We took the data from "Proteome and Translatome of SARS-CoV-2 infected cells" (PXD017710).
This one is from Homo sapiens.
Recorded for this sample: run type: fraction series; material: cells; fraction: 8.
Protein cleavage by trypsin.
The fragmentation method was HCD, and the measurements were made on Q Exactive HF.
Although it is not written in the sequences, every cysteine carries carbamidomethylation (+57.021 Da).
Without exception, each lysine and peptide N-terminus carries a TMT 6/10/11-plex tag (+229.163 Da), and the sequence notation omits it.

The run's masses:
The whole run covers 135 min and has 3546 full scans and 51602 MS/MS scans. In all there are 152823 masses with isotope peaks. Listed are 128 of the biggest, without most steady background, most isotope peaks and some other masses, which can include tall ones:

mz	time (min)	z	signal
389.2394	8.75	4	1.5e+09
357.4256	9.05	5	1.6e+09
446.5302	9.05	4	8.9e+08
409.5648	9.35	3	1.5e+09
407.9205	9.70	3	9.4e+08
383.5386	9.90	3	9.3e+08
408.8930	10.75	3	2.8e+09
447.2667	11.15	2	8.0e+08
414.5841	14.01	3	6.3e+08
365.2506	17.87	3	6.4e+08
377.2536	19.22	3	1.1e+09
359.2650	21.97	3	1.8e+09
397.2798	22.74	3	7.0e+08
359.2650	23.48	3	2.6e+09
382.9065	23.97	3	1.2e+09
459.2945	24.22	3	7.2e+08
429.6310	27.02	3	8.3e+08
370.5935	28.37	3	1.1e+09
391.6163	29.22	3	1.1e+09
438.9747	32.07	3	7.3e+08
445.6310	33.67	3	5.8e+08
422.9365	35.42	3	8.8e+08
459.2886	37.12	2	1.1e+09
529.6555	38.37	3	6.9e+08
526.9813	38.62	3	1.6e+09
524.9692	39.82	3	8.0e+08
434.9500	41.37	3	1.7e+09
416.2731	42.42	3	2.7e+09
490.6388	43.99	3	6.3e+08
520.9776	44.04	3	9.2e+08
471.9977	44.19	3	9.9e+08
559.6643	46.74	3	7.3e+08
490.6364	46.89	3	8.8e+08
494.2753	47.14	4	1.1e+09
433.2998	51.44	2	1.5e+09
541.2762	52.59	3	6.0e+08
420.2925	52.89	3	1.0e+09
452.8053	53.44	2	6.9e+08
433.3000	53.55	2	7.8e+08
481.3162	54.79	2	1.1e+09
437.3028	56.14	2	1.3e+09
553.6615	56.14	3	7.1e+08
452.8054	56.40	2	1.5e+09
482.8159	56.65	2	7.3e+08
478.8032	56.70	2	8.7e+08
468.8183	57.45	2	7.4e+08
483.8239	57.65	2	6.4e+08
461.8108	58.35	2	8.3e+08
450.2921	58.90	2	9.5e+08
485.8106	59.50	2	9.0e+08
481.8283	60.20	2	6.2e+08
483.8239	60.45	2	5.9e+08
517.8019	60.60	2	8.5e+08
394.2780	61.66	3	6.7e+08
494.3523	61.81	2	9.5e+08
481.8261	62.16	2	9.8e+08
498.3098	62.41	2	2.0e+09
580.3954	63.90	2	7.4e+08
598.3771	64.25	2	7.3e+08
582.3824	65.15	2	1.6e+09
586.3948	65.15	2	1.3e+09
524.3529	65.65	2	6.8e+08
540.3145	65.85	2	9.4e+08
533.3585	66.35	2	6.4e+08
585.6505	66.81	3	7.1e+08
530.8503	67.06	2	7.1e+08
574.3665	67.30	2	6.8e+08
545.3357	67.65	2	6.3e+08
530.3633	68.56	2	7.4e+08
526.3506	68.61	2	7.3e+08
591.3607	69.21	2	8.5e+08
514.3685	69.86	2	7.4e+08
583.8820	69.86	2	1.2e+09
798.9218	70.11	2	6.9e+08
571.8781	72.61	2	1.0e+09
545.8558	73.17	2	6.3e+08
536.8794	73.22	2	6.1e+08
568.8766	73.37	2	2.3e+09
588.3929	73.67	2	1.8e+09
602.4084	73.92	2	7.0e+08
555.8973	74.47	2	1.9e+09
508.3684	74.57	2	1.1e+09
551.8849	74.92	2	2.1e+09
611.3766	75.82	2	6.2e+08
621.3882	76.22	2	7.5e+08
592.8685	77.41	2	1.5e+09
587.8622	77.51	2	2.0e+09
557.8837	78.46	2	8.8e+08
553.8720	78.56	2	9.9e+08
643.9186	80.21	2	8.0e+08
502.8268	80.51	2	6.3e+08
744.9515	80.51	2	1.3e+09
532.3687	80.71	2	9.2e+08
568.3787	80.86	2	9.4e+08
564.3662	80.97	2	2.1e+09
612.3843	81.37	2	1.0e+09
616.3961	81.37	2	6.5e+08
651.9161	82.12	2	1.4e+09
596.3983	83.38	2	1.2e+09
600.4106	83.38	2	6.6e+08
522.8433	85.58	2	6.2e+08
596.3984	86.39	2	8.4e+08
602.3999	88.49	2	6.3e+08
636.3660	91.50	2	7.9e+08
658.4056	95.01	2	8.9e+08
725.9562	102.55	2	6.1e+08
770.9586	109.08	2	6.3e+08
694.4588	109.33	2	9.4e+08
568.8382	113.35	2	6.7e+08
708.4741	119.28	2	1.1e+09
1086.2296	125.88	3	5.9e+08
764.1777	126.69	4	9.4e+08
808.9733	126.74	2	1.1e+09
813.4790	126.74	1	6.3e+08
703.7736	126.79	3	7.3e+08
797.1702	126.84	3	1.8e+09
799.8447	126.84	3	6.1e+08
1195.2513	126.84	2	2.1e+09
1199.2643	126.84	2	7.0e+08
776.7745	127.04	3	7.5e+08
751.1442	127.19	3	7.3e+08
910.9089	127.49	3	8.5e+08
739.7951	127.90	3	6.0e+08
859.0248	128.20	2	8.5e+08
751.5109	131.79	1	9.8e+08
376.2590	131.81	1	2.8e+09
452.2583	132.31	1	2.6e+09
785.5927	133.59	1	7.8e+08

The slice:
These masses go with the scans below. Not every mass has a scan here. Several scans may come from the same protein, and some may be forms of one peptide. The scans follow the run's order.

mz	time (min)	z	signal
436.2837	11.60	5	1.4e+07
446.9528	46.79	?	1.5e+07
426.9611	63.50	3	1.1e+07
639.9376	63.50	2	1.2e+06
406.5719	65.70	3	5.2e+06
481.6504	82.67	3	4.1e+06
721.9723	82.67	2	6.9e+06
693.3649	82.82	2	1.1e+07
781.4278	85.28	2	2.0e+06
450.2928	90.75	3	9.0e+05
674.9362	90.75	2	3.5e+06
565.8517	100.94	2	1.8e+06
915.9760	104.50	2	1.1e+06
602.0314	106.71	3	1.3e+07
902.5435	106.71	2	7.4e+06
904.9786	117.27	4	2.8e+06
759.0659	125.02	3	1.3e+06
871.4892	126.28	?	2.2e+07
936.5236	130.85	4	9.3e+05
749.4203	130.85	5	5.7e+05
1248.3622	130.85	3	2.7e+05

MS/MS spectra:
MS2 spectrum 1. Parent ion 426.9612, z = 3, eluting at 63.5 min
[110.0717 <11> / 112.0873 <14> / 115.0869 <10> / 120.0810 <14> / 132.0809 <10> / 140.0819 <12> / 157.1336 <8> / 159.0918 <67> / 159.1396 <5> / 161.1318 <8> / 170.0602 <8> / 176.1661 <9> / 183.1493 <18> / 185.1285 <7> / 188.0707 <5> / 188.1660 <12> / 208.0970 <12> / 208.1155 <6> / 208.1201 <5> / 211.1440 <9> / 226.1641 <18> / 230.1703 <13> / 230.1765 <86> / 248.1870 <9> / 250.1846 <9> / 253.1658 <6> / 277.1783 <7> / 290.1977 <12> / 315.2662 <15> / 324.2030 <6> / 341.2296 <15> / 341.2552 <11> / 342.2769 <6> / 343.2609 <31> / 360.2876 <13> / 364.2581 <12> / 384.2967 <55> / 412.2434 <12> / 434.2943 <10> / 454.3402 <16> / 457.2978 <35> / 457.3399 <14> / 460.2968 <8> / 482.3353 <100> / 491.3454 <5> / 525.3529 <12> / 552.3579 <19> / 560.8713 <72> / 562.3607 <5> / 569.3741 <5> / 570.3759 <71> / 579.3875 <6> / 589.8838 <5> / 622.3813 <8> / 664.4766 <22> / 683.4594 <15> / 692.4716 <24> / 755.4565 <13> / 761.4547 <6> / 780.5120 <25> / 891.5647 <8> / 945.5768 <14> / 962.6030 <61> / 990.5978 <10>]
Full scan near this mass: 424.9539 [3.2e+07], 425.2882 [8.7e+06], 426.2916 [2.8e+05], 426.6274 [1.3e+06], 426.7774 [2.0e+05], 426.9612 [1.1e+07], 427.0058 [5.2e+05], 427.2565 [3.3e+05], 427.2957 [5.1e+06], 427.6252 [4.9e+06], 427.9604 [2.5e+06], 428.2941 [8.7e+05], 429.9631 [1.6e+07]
Suggested sequence: LRPLPPK
Certainty: high
From: Protein spire homolog 2 (SPIRE2, Q8WWL2)
Ions assigned:
y3 570.3759
y4 683.4594
y5 780.5120
y3-NH3(2+) 277.1783
y6-NH3(2+) 460.2968
immonium R-NH3 112.0873
intact tag 230.1703

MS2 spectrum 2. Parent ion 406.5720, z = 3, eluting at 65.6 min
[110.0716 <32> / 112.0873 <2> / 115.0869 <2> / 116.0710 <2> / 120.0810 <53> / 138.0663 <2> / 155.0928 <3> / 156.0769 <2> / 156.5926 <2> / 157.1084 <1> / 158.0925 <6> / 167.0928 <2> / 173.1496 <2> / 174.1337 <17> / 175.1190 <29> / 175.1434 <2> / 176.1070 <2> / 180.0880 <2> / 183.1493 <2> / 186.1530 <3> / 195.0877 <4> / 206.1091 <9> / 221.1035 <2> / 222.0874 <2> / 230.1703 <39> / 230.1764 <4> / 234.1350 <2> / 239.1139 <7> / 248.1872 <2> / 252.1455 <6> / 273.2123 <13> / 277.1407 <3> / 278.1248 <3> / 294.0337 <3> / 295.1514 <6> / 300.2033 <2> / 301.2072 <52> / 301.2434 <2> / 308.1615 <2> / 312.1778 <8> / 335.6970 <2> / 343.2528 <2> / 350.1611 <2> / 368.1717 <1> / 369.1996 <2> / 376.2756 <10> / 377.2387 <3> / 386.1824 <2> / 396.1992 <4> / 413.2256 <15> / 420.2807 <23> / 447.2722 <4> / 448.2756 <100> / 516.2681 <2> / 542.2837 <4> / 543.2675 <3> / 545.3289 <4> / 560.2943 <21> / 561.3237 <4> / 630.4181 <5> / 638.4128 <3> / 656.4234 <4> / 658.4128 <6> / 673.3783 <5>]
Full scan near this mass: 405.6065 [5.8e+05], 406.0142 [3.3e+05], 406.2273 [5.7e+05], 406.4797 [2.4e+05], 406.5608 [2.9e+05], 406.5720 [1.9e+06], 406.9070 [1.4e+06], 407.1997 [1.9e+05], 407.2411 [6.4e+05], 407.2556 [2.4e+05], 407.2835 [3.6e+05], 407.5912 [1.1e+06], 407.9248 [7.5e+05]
Suggested sequence: AFPLFTHR
Certainty: high
From: Probable aminopeptidase NPEPL1 (NPEPL1, Q8NDH3)
Ions assigned:
y1 175.1190
y2 312.1778
y2(2+) 156.5926
y3 413.2256
y4 560.2943
y5 673.3783
b1 301.2072
b2 448.2756
b3 545.3289
b4 658.4128
y1-H2O 157.1084
y1-NH3 158.0925
y2-NH3 295.1514
y3-NH3 396.1992
y4-H2O 542.2837
y4-NH3 543.2675
a1 273.2123
a2 420.2807
a4 630.4181
TH-H2O internal 221.1035
TH internal 239.1139
FTH-H2O internal 368.1717
FTH internal 386.1824
immonium H 110.0716
immonium R-NH3 112.0873
immonium F 120.0810
intact tag 230.1703

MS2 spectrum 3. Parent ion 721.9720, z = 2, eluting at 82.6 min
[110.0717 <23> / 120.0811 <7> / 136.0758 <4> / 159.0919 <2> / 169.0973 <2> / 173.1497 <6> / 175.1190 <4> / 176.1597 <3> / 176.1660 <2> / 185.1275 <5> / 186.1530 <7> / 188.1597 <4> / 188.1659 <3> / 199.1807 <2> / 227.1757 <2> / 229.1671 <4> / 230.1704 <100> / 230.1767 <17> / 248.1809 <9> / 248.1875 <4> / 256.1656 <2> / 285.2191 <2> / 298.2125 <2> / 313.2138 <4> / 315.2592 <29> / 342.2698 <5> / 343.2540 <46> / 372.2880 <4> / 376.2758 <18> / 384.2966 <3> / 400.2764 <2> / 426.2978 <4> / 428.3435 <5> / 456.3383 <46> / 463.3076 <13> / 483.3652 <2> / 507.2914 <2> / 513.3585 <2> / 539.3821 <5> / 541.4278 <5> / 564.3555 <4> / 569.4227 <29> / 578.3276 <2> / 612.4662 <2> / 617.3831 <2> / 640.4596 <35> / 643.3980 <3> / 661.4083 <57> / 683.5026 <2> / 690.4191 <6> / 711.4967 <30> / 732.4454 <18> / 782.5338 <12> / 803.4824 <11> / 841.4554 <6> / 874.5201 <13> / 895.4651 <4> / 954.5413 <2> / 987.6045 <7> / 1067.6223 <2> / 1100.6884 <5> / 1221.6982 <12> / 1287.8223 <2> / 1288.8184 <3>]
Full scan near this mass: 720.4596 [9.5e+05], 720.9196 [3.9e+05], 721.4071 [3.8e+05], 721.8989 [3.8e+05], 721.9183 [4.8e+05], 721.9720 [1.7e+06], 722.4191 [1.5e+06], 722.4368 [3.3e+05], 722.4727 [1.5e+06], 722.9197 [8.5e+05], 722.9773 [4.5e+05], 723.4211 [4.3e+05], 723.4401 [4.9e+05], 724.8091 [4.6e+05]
Suggested sequence: ILLAAAPTSK
Certainty: high
From: Striatin-interacting protein 1 (STRIP1, Q5VSL9) (or a close relative)
Ions assigned:
y1 376.2758
y2 463.3076
y3 564.3555
y4 661.4083
y5 732.4454
y6 803.4824
y7 874.5201
y8 987.6045
y9 1100.6884
b1 343.2540
b2 456.3383
b3 569.4227
b4 640.4596
b5 711.4967
b6 782.5338
y4-H2O 643.3980
a1 315.2592
a2 428.3435
a3 541.4278
a4 612.4662
a5 683.5026
AP internal 169.0973
LA internal 185.1275
LL-CO internal 199.1807
LL internal 227.1757
LAA internal 256.1656
LLA internal 298.2125
intact tag 230.1704

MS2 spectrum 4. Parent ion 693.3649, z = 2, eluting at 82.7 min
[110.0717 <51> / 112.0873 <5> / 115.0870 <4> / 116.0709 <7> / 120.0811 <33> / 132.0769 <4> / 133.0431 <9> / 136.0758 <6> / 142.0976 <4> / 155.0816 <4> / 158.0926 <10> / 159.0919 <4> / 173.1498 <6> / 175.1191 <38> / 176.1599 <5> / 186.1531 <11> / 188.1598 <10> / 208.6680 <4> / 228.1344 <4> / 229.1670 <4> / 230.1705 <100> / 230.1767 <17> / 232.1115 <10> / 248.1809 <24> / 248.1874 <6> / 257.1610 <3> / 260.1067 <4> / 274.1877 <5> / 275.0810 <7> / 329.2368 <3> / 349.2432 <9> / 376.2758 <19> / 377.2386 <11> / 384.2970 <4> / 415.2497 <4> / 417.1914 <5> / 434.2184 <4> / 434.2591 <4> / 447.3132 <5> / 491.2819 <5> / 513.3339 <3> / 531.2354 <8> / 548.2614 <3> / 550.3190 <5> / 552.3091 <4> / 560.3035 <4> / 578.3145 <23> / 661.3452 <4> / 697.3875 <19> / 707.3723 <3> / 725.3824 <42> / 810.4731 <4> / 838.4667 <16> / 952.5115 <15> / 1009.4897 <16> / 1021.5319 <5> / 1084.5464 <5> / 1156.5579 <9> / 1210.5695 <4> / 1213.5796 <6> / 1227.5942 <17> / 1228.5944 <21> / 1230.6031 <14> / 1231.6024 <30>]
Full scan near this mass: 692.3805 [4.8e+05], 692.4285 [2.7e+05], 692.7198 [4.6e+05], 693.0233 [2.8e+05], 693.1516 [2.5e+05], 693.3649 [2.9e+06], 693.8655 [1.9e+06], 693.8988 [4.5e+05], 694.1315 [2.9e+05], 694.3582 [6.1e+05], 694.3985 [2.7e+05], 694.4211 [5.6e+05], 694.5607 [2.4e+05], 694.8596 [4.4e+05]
Suggested sequence: FGGSFLNCVR
Certainty: high
From: Queuosine 5'-phosphate N-glycosylase/hydrolase (QNG1, Q5T6V5)
Ions assigned:
y1 175.1191
y2 274.1877
y3 434.2184
y4 548.2614
y5 661.3452
y9 1009.4897
b1 377.2386
b2 434.2591
b3 491.2819
b4 578.3145
b5 725.3824
b6 838.4667
b7 952.5115
y1-NH3 158.0926
y2-NH3 257.1610
y3-NH3 417.1914
y4-NH3 531.2354
b4-H2O 560.3035
b5-H2O 707.3723
a1 349.2432
a4 550.3190
a5 697.3875
a6 810.4731
immonium R-NH3 112.0873
immonium F 120.0811
immonium C(cam) 133.0431
intact tag 230.1705

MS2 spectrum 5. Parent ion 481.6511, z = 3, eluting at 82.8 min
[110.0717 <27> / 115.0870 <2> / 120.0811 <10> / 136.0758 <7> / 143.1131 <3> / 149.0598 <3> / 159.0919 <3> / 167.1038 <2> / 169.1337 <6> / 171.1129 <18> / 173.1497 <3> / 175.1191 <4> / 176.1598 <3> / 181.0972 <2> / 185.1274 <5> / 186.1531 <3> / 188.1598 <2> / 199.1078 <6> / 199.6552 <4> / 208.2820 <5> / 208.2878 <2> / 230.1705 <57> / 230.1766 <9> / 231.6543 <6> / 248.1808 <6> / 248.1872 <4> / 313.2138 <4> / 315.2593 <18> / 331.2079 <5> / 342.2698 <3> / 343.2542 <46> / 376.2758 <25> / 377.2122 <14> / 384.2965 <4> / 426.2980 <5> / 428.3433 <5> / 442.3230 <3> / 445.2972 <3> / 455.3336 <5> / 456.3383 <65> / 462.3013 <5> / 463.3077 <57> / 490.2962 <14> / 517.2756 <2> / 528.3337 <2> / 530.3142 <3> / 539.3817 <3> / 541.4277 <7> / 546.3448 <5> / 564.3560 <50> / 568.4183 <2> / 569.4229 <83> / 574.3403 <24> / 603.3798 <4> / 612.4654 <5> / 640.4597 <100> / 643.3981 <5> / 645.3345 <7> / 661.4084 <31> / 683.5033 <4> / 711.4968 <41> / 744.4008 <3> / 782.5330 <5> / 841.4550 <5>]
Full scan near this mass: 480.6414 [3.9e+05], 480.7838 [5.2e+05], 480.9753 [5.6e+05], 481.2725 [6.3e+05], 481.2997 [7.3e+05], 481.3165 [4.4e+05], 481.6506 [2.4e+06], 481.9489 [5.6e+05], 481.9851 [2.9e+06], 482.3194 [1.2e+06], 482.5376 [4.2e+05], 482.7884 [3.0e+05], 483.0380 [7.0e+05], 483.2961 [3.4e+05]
Same neutral mass as scan 3, in a different charge state and at about the same time. Shared peaks include that scan's b3, b4, b5, b6, y1, y2, y3 and y4.
Suggested sequence: ILLAAAPTSK
Certainty: high
From: Striatin-interacting protein 1 (STRIP1, Q5VSL9) (or a close relative)
Ions assigned:
y1 376.2758
y2 463.3077
y3 564.3560
y4 661.4084
y4(2+) 331.2079
b1 343.2542
b2 456.3383
b3 569.4229
b4 640.4597
b5 711.4968
b6 782.5330
y2-H2O 445.2972
y3-H2O 546.3448
y4-H2O 643.3981
a1 315.2593
a2 428.3433
a3 541.4277
a4 612.4654
a5 683.5033
PT-CO internal 171.1129
PT-H2O internal 181.0972
LA internal 185.1274
PT internal 199.1078
intact tag 230.1705

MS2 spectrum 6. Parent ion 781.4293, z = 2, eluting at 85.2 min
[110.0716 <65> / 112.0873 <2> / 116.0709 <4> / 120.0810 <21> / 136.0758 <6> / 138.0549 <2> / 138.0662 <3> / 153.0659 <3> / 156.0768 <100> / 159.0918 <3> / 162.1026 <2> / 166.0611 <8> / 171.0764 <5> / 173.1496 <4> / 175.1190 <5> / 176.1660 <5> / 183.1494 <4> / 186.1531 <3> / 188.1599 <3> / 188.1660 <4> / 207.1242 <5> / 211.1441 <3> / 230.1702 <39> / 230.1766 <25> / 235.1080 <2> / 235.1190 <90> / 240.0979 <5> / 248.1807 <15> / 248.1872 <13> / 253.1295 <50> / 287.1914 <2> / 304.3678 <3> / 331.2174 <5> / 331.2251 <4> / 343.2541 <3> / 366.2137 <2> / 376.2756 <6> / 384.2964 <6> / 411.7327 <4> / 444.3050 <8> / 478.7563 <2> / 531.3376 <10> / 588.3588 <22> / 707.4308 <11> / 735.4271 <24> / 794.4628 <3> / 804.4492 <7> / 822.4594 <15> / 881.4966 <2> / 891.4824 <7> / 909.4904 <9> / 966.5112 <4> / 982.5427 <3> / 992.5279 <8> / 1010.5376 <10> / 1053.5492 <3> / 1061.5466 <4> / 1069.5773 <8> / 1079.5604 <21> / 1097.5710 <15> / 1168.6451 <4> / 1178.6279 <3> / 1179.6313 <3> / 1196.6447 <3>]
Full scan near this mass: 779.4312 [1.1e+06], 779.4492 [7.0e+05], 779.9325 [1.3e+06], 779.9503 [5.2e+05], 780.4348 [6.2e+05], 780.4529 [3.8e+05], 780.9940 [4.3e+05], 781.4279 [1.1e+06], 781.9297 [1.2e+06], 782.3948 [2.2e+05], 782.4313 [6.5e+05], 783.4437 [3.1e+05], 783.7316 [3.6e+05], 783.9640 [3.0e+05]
Suggested sequence: TLSGFSSTSVLPH
Certainty: high
From: U4/U6 small nuclear ribonucleoprotein Prp31 (PRPF31, Q8WWY3)
Ions assigned:
y1 156.0768
y2 253.1295
y3 366.2137
b1 331.2174
b2 444.3050
b3 531.3376
b4 588.3588
b5 735.4271
b6 822.4594
b7 909.4904
b8 1010.5376
b9 1097.5710
b10 1196.6447
y1-H2O 138.0662
y2-H2O 235.1190
b6-H2O 804.4492
b7-H2O 891.4824
b8-H2O 992.5279
b9-H2O 1079.5604
b10-H2O 1178.6279
a5 707.4308
a6 794.4628
a7 881.4966
a8 982.5427
a9 1069.5773
a10 1168.6451
LP-CO internal 183.1494
LP internal 211.1441
FS internal 235.1080
immonium H 110.0716
immonium F 120.0810
intact tag 230.1702
b10-H2O M+1 1179.6313

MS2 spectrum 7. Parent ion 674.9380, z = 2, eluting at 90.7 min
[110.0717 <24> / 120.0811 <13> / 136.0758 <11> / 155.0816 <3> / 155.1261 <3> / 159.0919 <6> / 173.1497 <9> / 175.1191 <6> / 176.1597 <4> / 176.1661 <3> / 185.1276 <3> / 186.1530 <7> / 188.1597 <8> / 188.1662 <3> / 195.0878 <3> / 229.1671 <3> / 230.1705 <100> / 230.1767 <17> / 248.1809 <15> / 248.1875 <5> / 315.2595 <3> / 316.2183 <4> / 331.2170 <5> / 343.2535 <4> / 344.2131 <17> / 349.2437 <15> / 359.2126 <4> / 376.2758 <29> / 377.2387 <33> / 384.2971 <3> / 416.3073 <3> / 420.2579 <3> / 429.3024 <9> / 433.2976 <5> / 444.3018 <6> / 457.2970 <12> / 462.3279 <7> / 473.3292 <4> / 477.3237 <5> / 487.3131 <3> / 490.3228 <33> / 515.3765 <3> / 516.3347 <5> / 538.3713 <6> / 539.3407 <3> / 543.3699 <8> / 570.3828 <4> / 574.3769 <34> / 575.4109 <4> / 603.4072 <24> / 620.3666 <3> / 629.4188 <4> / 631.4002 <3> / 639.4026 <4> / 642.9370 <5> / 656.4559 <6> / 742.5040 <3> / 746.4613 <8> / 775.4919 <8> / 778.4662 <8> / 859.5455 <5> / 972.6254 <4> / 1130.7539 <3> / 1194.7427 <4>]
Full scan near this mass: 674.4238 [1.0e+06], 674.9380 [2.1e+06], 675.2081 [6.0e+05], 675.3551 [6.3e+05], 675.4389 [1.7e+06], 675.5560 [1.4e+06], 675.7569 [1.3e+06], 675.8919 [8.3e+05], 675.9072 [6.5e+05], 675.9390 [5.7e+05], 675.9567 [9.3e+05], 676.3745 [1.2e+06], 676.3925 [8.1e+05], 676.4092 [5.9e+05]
Suggested sequence: FLLATPTK
Certainty: fairly high
From: BTB/POZ domain-containing protein KCTD9 (KCTD9, Q7L273)
Ions assigned:
y1 376.2758
y2 477.3237
y3 574.3769
y5 746.4613
y6 859.5455
y7 972.6254
b1 377.2387
b2 490.3228
b3 603.4072
b5 775.4919
a1 349.2437
a2 462.3279
a3 575.4109
immonium F 120.0811
intact tag 230.1705

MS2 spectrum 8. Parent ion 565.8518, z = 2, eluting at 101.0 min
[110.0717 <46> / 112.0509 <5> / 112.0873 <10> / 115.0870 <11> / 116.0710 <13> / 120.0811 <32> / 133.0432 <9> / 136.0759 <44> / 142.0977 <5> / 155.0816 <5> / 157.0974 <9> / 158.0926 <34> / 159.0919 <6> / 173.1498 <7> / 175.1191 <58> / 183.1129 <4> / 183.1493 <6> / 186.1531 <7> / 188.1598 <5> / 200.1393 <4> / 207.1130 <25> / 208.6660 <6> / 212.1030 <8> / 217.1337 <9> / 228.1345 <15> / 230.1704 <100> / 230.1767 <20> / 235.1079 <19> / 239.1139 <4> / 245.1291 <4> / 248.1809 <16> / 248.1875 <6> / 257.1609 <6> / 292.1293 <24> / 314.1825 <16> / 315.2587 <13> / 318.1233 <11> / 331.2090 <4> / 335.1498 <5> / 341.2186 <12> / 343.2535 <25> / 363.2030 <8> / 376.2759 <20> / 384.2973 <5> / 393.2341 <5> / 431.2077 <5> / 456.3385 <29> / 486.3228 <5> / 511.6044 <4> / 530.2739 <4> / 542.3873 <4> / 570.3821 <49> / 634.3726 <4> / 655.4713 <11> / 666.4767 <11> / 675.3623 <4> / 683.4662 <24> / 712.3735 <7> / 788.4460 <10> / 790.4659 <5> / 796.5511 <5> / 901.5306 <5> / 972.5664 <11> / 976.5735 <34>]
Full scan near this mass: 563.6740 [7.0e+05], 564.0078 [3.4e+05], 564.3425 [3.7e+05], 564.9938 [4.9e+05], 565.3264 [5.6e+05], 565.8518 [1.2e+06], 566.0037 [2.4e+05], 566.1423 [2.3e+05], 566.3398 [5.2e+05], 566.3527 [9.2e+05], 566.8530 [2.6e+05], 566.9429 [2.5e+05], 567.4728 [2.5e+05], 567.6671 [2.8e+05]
Suggested sequence: LLNLLCR
Certainty: high
From: Protein AAR2 homolog (AAR2, Q9Y312)
Ions assigned:
y1 175.1191
y2 335.1498
y5 675.3623
y6 788.4460
b1 343.2535
b2 456.3385
b3 570.3821
b4 683.4662
b5 796.5511
y1-NH3 158.0926
y2-NH3 318.1233
y3-NH3 431.2077
a1 315.2587
a3 542.3873
a4 655.4713
LNL internal 341.2186
immonium R-NH3 112.0873
immonium C(cam) 133.0432
intact tag 230.1704

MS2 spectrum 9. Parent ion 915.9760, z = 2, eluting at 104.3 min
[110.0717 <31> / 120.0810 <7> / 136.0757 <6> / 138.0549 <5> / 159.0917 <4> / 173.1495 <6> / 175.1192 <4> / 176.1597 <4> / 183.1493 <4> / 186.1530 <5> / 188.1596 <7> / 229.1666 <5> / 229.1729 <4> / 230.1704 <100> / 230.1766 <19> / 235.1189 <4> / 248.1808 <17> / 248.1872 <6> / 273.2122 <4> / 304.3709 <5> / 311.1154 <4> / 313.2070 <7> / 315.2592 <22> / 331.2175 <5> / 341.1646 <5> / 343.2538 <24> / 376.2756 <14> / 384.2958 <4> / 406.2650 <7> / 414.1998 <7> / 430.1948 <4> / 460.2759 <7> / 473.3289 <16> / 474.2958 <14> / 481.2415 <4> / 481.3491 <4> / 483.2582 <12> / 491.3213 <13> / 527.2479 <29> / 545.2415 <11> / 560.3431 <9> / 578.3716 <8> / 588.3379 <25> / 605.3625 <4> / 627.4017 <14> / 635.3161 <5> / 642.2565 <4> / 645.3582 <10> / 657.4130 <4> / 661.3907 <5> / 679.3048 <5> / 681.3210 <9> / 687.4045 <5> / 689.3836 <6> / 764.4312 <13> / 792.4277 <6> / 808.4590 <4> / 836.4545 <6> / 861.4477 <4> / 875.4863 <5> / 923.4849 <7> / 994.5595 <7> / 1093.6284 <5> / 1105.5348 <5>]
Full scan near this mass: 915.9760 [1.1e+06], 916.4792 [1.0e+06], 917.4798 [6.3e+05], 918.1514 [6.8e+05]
Suggested sequence: no peptide assigned

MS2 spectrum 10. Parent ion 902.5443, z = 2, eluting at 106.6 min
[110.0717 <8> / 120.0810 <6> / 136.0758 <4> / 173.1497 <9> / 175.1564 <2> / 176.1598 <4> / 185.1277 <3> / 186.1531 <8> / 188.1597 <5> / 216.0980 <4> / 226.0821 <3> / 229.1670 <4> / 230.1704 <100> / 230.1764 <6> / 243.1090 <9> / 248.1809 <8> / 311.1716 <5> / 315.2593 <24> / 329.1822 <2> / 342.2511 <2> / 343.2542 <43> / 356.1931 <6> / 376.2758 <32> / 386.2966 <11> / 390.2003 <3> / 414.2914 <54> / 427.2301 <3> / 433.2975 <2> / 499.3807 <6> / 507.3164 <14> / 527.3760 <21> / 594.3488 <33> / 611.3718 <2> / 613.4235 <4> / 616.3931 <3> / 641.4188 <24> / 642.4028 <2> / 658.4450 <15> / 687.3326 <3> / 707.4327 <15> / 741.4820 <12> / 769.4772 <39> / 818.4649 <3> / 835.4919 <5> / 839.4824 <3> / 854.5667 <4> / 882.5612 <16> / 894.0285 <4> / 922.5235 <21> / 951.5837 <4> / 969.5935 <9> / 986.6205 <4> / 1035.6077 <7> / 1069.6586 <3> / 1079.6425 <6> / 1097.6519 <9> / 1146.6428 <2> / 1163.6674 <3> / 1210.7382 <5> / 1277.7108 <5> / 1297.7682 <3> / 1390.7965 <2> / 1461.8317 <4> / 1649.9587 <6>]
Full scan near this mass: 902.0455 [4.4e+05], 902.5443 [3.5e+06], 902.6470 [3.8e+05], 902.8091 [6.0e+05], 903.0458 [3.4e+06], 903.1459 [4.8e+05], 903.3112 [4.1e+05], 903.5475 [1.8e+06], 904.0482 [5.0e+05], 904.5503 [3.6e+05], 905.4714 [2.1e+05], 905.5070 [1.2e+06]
Suggested sequence: LALNQISQISMK
Certainty: high
From: Ribosome-recycling factor, mitochondrial (MRRF, Q96E11)
Ions assigned:
y1 376.2758
y2 507.3164
y3 594.3488
y4 707.4327
y5 835.4919
y6 922.5235
y7 1035.6077
y8 1163.6674
y9 1277.7108
y10 1390.7965
y11 1461.8317
b1 343.2542
b2 414.2914
b3 527.3760
b4 641.4188
b5 769.4772
b6 882.5612
b7 969.5935
b8 1097.6519
b9 1210.7382
b10 1297.7682
y5-NH3 818.4649
y8-NH3 1146.6428
b7-H2O 951.5837
b8-H2O 1079.6425
a1 315.2593
a2 386.2966
a3 499.3807
a4 613.4235
a5 741.4820
a6 854.5667
a8 1069.6586
parent-NH3(2+) 894.0285
AL internal 185.1277
SQ internal 216.0980
NQ internal 243.1090
QIS-H2O internal 311.1716
QIS internal 329.1822
LNQ internal 356.1931
ALNQ internal 427.2301
intact tag 230.1704

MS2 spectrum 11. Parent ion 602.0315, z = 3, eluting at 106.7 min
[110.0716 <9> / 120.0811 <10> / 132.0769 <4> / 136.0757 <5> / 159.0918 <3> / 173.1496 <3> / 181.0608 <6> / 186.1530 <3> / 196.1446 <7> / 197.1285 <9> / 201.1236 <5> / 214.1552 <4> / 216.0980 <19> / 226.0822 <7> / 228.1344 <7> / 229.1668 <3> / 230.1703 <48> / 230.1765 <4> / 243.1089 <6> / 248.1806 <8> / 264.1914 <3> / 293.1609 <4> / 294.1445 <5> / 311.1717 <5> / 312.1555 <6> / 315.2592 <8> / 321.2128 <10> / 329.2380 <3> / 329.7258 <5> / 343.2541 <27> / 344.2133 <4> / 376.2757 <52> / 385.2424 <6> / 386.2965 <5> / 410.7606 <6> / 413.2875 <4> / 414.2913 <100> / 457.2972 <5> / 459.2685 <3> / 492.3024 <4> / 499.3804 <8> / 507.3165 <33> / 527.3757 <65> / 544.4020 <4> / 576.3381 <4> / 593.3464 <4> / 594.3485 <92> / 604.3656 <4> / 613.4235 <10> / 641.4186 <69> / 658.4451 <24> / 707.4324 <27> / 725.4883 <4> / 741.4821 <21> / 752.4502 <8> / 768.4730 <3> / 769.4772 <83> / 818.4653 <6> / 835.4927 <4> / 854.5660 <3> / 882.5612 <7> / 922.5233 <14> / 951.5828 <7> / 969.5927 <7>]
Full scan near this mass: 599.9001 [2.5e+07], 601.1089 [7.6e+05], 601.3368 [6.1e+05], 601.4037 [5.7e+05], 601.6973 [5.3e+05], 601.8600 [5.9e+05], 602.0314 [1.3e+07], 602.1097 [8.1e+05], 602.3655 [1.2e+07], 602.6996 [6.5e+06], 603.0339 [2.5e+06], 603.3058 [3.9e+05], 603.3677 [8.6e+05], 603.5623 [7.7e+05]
The same neutral mass as scan 10, in a different charge state and at about the same time. Shared peaks include scan 10's b6, b7, y1, y2, y3, y4, y5 and y6.
Suggested sequence: LALNQISQISMK
Certainty: high
From: Ribosome-recycling factor, mitochondrial (MRRF, Q96E11)
Ions assigned:
y1 376.2757
y2 507.3165
y3 594.3485
y4 707.4324
y5 835.4927
y6 922.5233
b1 343.2541
b2 414.2913
b3 527.3757
b4 641.4186
b5 769.4772
b6 882.5612
b7 969.5927
y3-H2O 576.3381
y5-NH3 818.4653
b5-NH3 752.4502
b7-H2O 951.5828
a1 315.2592
a2 386.2965
a3 499.3804
a4 613.4235
a5 741.4821
a6 854.5660
IS internal 201.1236
SQ internal 216.0980
LN internal 228.1344
NQ internal 243.1089
intact tag 230.1703

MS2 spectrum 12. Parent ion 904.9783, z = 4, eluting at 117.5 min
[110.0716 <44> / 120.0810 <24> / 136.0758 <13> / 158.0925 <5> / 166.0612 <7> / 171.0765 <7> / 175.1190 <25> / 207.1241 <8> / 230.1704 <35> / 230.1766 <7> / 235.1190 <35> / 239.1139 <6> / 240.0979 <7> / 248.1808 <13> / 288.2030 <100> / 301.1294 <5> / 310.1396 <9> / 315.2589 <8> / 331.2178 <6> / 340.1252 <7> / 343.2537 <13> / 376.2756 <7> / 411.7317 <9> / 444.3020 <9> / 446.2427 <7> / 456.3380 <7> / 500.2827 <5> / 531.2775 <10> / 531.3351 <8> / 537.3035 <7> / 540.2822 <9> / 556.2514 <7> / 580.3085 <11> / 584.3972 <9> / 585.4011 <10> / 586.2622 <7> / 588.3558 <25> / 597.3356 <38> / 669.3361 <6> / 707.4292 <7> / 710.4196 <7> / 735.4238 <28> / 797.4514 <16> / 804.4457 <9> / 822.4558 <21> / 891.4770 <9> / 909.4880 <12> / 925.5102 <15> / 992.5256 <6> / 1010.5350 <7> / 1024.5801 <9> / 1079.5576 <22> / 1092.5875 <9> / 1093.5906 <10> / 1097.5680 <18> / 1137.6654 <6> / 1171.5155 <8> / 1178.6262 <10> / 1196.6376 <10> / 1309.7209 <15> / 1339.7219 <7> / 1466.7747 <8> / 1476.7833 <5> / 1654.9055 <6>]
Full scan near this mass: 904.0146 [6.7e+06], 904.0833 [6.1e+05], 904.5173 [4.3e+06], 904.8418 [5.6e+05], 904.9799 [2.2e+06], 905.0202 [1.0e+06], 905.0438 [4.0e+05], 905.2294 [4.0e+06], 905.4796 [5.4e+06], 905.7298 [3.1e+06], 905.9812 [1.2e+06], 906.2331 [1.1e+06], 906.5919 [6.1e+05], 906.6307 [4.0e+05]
Compared with scan 6, the neutral mass is about 2055.04 Da heavier. The peaks in common include that scan's b3, b4, b5, b6, b7, b8, b9 and b10.
Suggested sequence: TLSGFSSTSVLPHTGYIYHSDIVQSLPPDLR
Certainty: high
From: U4/U6 small nuclear ribonucleoprotein Prp31 (PRPF31, Q8WWY3)
Ions assigned:
y1 175.1190
y2 288.2030
y4 500.2827
y5 597.3356
y6 710.4196
y7 797.4514
y8 925.5102
y9 1024.5801
y10 1137.6654
y12 1339.7219
y13 1476.7833
b1 331.2178
b2 444.3020
b3 531.3351
b4 588.3558
b5 735.4238
b6 822.4558
b7 909.4880
b8 1010.5350
b9 1097.5680
b10 1196.6376
b11 1309.7209
y1-NH3 158.0925
y5-NH3 580.3085
b6-H2O 804.4457
b7-H2O 891.4770
b8-H2O 992.5256
b9-H2O 1079.5576
b10-H2O 1178.6262
a5 707.4292
PH-CO internal 207.1241
PH internal 235.1190
HT internal 239.1139
YH internal 301.1294
PPD internal 310.1396
HSD internal 340.1252
PHTGY internal 556.2514
PHTGYI internal 669.3361
immonium H 110.0716
immonium F 120.0810
immonium Y 136.0758
intact tag 230.1704

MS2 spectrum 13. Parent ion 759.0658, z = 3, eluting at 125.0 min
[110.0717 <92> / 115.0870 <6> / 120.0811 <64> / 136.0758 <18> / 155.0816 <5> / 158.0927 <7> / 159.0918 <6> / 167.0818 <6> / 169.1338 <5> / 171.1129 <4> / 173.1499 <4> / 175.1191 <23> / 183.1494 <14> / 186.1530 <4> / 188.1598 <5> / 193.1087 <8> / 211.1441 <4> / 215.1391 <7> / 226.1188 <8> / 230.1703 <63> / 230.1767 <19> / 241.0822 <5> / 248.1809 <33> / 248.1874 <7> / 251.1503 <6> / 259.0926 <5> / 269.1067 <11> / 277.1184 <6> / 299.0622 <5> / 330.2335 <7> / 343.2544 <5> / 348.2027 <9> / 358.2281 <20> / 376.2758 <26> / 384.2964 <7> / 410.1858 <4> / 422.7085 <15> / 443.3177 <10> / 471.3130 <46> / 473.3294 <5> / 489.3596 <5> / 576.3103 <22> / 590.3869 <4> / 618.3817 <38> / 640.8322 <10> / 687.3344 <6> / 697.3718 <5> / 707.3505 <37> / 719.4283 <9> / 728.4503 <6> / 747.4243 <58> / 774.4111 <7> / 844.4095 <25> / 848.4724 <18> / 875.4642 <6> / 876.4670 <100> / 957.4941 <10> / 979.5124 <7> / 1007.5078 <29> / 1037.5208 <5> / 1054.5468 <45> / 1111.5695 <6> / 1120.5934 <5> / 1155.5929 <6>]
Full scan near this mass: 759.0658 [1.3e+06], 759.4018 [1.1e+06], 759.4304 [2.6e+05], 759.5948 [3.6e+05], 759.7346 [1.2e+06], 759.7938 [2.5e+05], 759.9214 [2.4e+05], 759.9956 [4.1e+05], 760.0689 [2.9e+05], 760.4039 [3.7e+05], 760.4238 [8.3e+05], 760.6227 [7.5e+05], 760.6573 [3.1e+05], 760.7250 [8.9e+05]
Suggested sequence: GAIFEEMLTPLHMSQSVR
Certainty: high
From: BTB/POZ domain-containing protein KCTD9 (KCTD9, Q7L273)
Ions assigned:
y1 175.1191
y5 576.3103
y6 707.3505
y7 844.4095
y7(2+) 422.7085
y8 957.4941
y9 1054.5468
y10 1155.5929
b2 358.2281
b3 471.3130
b4 618.3817
b5 747.4243
b6 876.4670
b7 1007.5078
b8 1120.5934
y1-NH3 158.0927
y9-NH3 1037.5208
a2 330.2335
a3 443.3177
a4 590.3869
a5 719.4283
a6 848.4724
a7 979.5124
PL-CO internal 183.1494
PL internal 211.1441
LT internal 215.1391
EE-H2O internal 241.0822
LH internal 251.1503
EE internal 259.0926
HM internal 269.1067
FE internal 277.1184
PLH internal 348.2027
immonium H 110.0717
immonium F 120.0811
intact tag 230.1703

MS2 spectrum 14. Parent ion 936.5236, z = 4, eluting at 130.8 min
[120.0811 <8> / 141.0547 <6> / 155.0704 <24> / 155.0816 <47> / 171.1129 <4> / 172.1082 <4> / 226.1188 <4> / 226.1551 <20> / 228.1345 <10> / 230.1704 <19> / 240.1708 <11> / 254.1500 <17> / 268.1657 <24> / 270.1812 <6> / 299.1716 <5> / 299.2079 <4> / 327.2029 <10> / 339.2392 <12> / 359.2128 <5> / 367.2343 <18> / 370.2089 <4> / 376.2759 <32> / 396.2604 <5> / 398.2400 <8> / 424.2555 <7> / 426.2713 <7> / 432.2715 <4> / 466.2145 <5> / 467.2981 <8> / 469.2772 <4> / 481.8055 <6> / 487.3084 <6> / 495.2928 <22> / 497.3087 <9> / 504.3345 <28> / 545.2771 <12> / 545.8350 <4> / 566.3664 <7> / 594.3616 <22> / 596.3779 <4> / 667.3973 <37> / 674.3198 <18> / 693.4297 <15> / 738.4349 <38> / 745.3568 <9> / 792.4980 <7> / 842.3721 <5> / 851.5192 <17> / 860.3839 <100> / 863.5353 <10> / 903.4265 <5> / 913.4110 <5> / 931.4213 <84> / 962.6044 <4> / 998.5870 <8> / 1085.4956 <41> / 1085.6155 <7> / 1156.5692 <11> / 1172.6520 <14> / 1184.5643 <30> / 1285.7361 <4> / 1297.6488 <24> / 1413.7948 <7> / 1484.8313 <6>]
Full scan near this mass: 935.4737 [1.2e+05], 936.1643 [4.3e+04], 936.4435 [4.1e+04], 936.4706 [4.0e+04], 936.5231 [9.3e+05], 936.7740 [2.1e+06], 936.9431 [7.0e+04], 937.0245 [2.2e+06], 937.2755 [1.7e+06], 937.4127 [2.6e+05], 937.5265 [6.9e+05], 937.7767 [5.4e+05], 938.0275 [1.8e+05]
Suggested sequence: EGEEADAPGVIPGIVGAVVVAVAGAISSFIAYQK
Certainty: high
From: CD99 antigen (CD99, P14209)
Ions assigned:
y1 376.2759
y2 504.3345
y3 667.3973
y4 738.4349
y5 851.5192
y6 998.5870
y7 1085.6155
y8 1172.6520
y9 1285.7361
y11 1413.7948
y12 1484.8313
b1 359.2128
b3 545.2771
b4 674.3198
b5 745.3568
b6 860.3839
b7 931.4213
b9 1085.4956
b10 1184.5643
b11 1297.6488
y2-NH3 487.3084
b6-H2O 842.3721
b7-H2O 913.4110
a7 903.4265
a10 1156.5692
PG internal 155.0816
GI internal 171.1129
APG internal 226.1188
VGA internal 228.1345
PGV internal 254.1500
IPG internal 268.1657
GVI internal 270.1812
AVAG internal 299.1716
GIVG internal 327.2029
PGVI internal 367.2343
PGIVG internal 424.2555
PGIVGA internal 495.2928
immonium F 120.0811
intact tag 230.1704

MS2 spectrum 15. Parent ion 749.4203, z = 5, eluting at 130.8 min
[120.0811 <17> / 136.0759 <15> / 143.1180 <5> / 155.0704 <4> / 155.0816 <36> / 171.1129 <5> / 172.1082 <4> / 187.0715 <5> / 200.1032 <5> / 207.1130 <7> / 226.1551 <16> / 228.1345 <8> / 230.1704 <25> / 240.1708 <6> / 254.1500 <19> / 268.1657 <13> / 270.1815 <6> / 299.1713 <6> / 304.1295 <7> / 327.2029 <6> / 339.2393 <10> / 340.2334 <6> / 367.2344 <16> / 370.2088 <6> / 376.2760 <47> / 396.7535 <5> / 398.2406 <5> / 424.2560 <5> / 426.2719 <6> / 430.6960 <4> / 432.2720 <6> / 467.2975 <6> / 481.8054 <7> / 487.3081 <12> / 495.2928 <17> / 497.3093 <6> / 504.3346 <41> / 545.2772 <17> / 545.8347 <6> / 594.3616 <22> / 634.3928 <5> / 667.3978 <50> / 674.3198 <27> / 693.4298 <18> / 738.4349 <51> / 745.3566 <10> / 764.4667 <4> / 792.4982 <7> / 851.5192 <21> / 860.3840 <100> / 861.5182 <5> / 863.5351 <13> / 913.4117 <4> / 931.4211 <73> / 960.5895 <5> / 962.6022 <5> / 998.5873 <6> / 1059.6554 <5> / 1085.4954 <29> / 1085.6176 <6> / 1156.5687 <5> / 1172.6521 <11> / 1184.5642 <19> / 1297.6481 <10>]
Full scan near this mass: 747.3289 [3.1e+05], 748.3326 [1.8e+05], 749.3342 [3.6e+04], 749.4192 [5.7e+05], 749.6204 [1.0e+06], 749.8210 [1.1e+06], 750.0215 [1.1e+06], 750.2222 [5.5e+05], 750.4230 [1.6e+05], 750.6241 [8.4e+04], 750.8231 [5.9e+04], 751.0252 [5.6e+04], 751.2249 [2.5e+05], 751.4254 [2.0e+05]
The same neutral mass as scan 14, in a different charge state and at about the same time. Shared peaks include that scan's y1, y2, y3, y4, y5, y6, y7 and y8.
Suggested sequence: EGEEADAPGVIPGIVGAVVVAVAGAISSFIAYQK
Certainty: fairly high
From: CD99 antigen (CD99, P14209)
Ions assigned:
y1 376.2760
y2 504.3346
y3 667.3978
y4 738.4349
y5 851.5192
y6 998.5873
y7 1085.6176
y8 1172.6521
b3 545.2772
b4 674.3198
b5 745.3566
b6 860.3840
b7 931.4211
b9 1085.4954
b10 1184.5642
b11 1297.6481
y2-NH3 487.3081
b7-H2O 913.4117
a10 1156.5687
GI-CO internal 143.1180
PG internal 155.0816
GI internal 171.1129
GE internal 187.0715
AGA internal 200.1032
VGA internal 228.1345
PGV internal 254.1500
IPG internal 268.1657
GVI internal 270.1815
AVAG internal 299.1713
GIVG internal 327.2029
PGVI internal 367.2344
PGIVG internal 424.2560
PGIVGA internal 495.2928
immonium F 120.0811
immonium Y 136.0759
intact tag 230.1704

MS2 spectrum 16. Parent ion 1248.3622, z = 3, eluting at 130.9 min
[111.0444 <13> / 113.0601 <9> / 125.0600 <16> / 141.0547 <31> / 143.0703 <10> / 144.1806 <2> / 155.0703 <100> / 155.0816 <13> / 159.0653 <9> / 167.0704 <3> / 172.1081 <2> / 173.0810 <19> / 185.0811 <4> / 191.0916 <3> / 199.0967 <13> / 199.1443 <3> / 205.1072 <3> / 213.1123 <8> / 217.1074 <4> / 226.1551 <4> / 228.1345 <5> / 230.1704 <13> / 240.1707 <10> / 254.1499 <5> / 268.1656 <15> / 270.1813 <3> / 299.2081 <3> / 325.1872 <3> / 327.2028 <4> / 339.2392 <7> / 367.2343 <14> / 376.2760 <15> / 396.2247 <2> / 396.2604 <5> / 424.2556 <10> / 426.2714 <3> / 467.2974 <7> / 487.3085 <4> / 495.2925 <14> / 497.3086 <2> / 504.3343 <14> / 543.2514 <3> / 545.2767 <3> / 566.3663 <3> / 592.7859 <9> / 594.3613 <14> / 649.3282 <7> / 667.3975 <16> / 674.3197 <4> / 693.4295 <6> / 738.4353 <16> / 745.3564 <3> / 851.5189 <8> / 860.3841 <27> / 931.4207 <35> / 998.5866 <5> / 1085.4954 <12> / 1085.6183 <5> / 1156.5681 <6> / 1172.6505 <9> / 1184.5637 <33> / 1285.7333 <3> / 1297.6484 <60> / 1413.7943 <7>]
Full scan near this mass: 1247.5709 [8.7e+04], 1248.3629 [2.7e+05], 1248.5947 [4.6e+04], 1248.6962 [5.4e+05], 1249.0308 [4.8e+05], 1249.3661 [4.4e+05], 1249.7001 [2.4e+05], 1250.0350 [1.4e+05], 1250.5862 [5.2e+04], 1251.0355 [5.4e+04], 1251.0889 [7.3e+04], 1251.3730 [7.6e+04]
Same neutral mass as scan 15, at another charge and at about the same time. The peaks in common include scan 15's y1, y2, y3, y4, y5, y6, y7 and y8.
Suggested sequence: EGEEADAPGVIPGIVGAVVVAVAGAISSFIAYQK
Certainty: high
From: CD99 antigen (CD99, P14209)
Ions assigned:
y1 376.2760
y2 504.3343
y3 667.3975
y4 738.4353
y5 851.5189
y6 998.5866
y7 1085.6183
y8 1172.6505
y9 1285.7333
y11 1413.7943
b3 545.2767
b4 674.3197
b5 745.3564
b6 860.3841
b7 931.4207
b9 1085.4954
b10 1184.5637
b11 1297.6484
y2-NH3 487.3085
a10 1156.5681
VGA internal 228.1345
PGV internal 254.1499
IPG internal 268.1656
GVI internal 270.1813
APGV internal 325.1872
GIVG internal 327.2028
PGVI internal 367.2343
PGIVG internal 424.2556
PGIVGA internal 495.2925
intact tag 230.1704

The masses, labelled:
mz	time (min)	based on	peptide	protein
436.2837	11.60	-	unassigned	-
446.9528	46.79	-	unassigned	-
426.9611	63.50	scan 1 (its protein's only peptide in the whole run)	LRPLPPK	SPIRE2 (rests on one peptide)
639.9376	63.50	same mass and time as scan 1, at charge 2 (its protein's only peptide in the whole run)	LRPLPPK	SPIRE2 (rests on one peptide)
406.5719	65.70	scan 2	AFPLFTHR	NPEPL1
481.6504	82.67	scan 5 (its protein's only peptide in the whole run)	ILLAAAPTSK	STRIP1 (or a close relative) (rests on one peptide)
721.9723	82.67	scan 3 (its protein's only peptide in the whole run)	ILLAAAPTSK	STRIP1 (or a close relative) (rests on one peptide)
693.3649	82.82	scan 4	FGGSFLNCVR	QNG1
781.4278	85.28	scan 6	TLSGFSSTSVLPH	PRPF31
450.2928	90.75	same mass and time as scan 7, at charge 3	FLLATPTK	KCTD9
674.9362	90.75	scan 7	FLLATPTK	KCTD9
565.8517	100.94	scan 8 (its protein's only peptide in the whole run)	LLNLLCR	AAR2 (rests on one peptide)
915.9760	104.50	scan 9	unassigned	-
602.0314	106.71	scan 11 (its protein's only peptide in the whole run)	LALNQISQISMK	MRRF (rests on one peptide)
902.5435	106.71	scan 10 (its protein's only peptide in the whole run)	LALNQISQISMK	MRRF (rests on one peptide)
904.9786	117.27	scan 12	TLSGFSSTSVLPHTGYIYHSDIVQSLPPDLR	PRPF31
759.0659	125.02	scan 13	GAIFEEMLTPLHMSQSVR	KCTD9
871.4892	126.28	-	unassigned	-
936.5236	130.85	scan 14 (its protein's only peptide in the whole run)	EGEEADAPGVIPGIVGAVVVAVAGAISSFIAYQK	CD99 (rests on one peptide)
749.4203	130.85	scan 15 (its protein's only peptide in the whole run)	EGEEADAPGVIPGIVGAVVVAVAGAISSFIAYQK	CD99 (rests on one peptide)
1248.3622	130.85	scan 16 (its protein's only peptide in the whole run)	EGEEADAPGVIPGIVGAVVVAVAGAISSFIAYQK	CD99 (rests on one peptide)

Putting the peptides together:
- Scans 6 and 12: 2 peptides of U4/U6 small nuclear ribonucleoprotein Prp31 (PRPF31, Q8WWY3). These scans cover residues 258-288 of its 499 residues.
- Scans 7 and 13: 2 peptides of BTB/POZ domain-containing protein KCTD9 (KCTD9, Q7L273). These scans cover residues 208-215 and 372-389 of its 389 residues.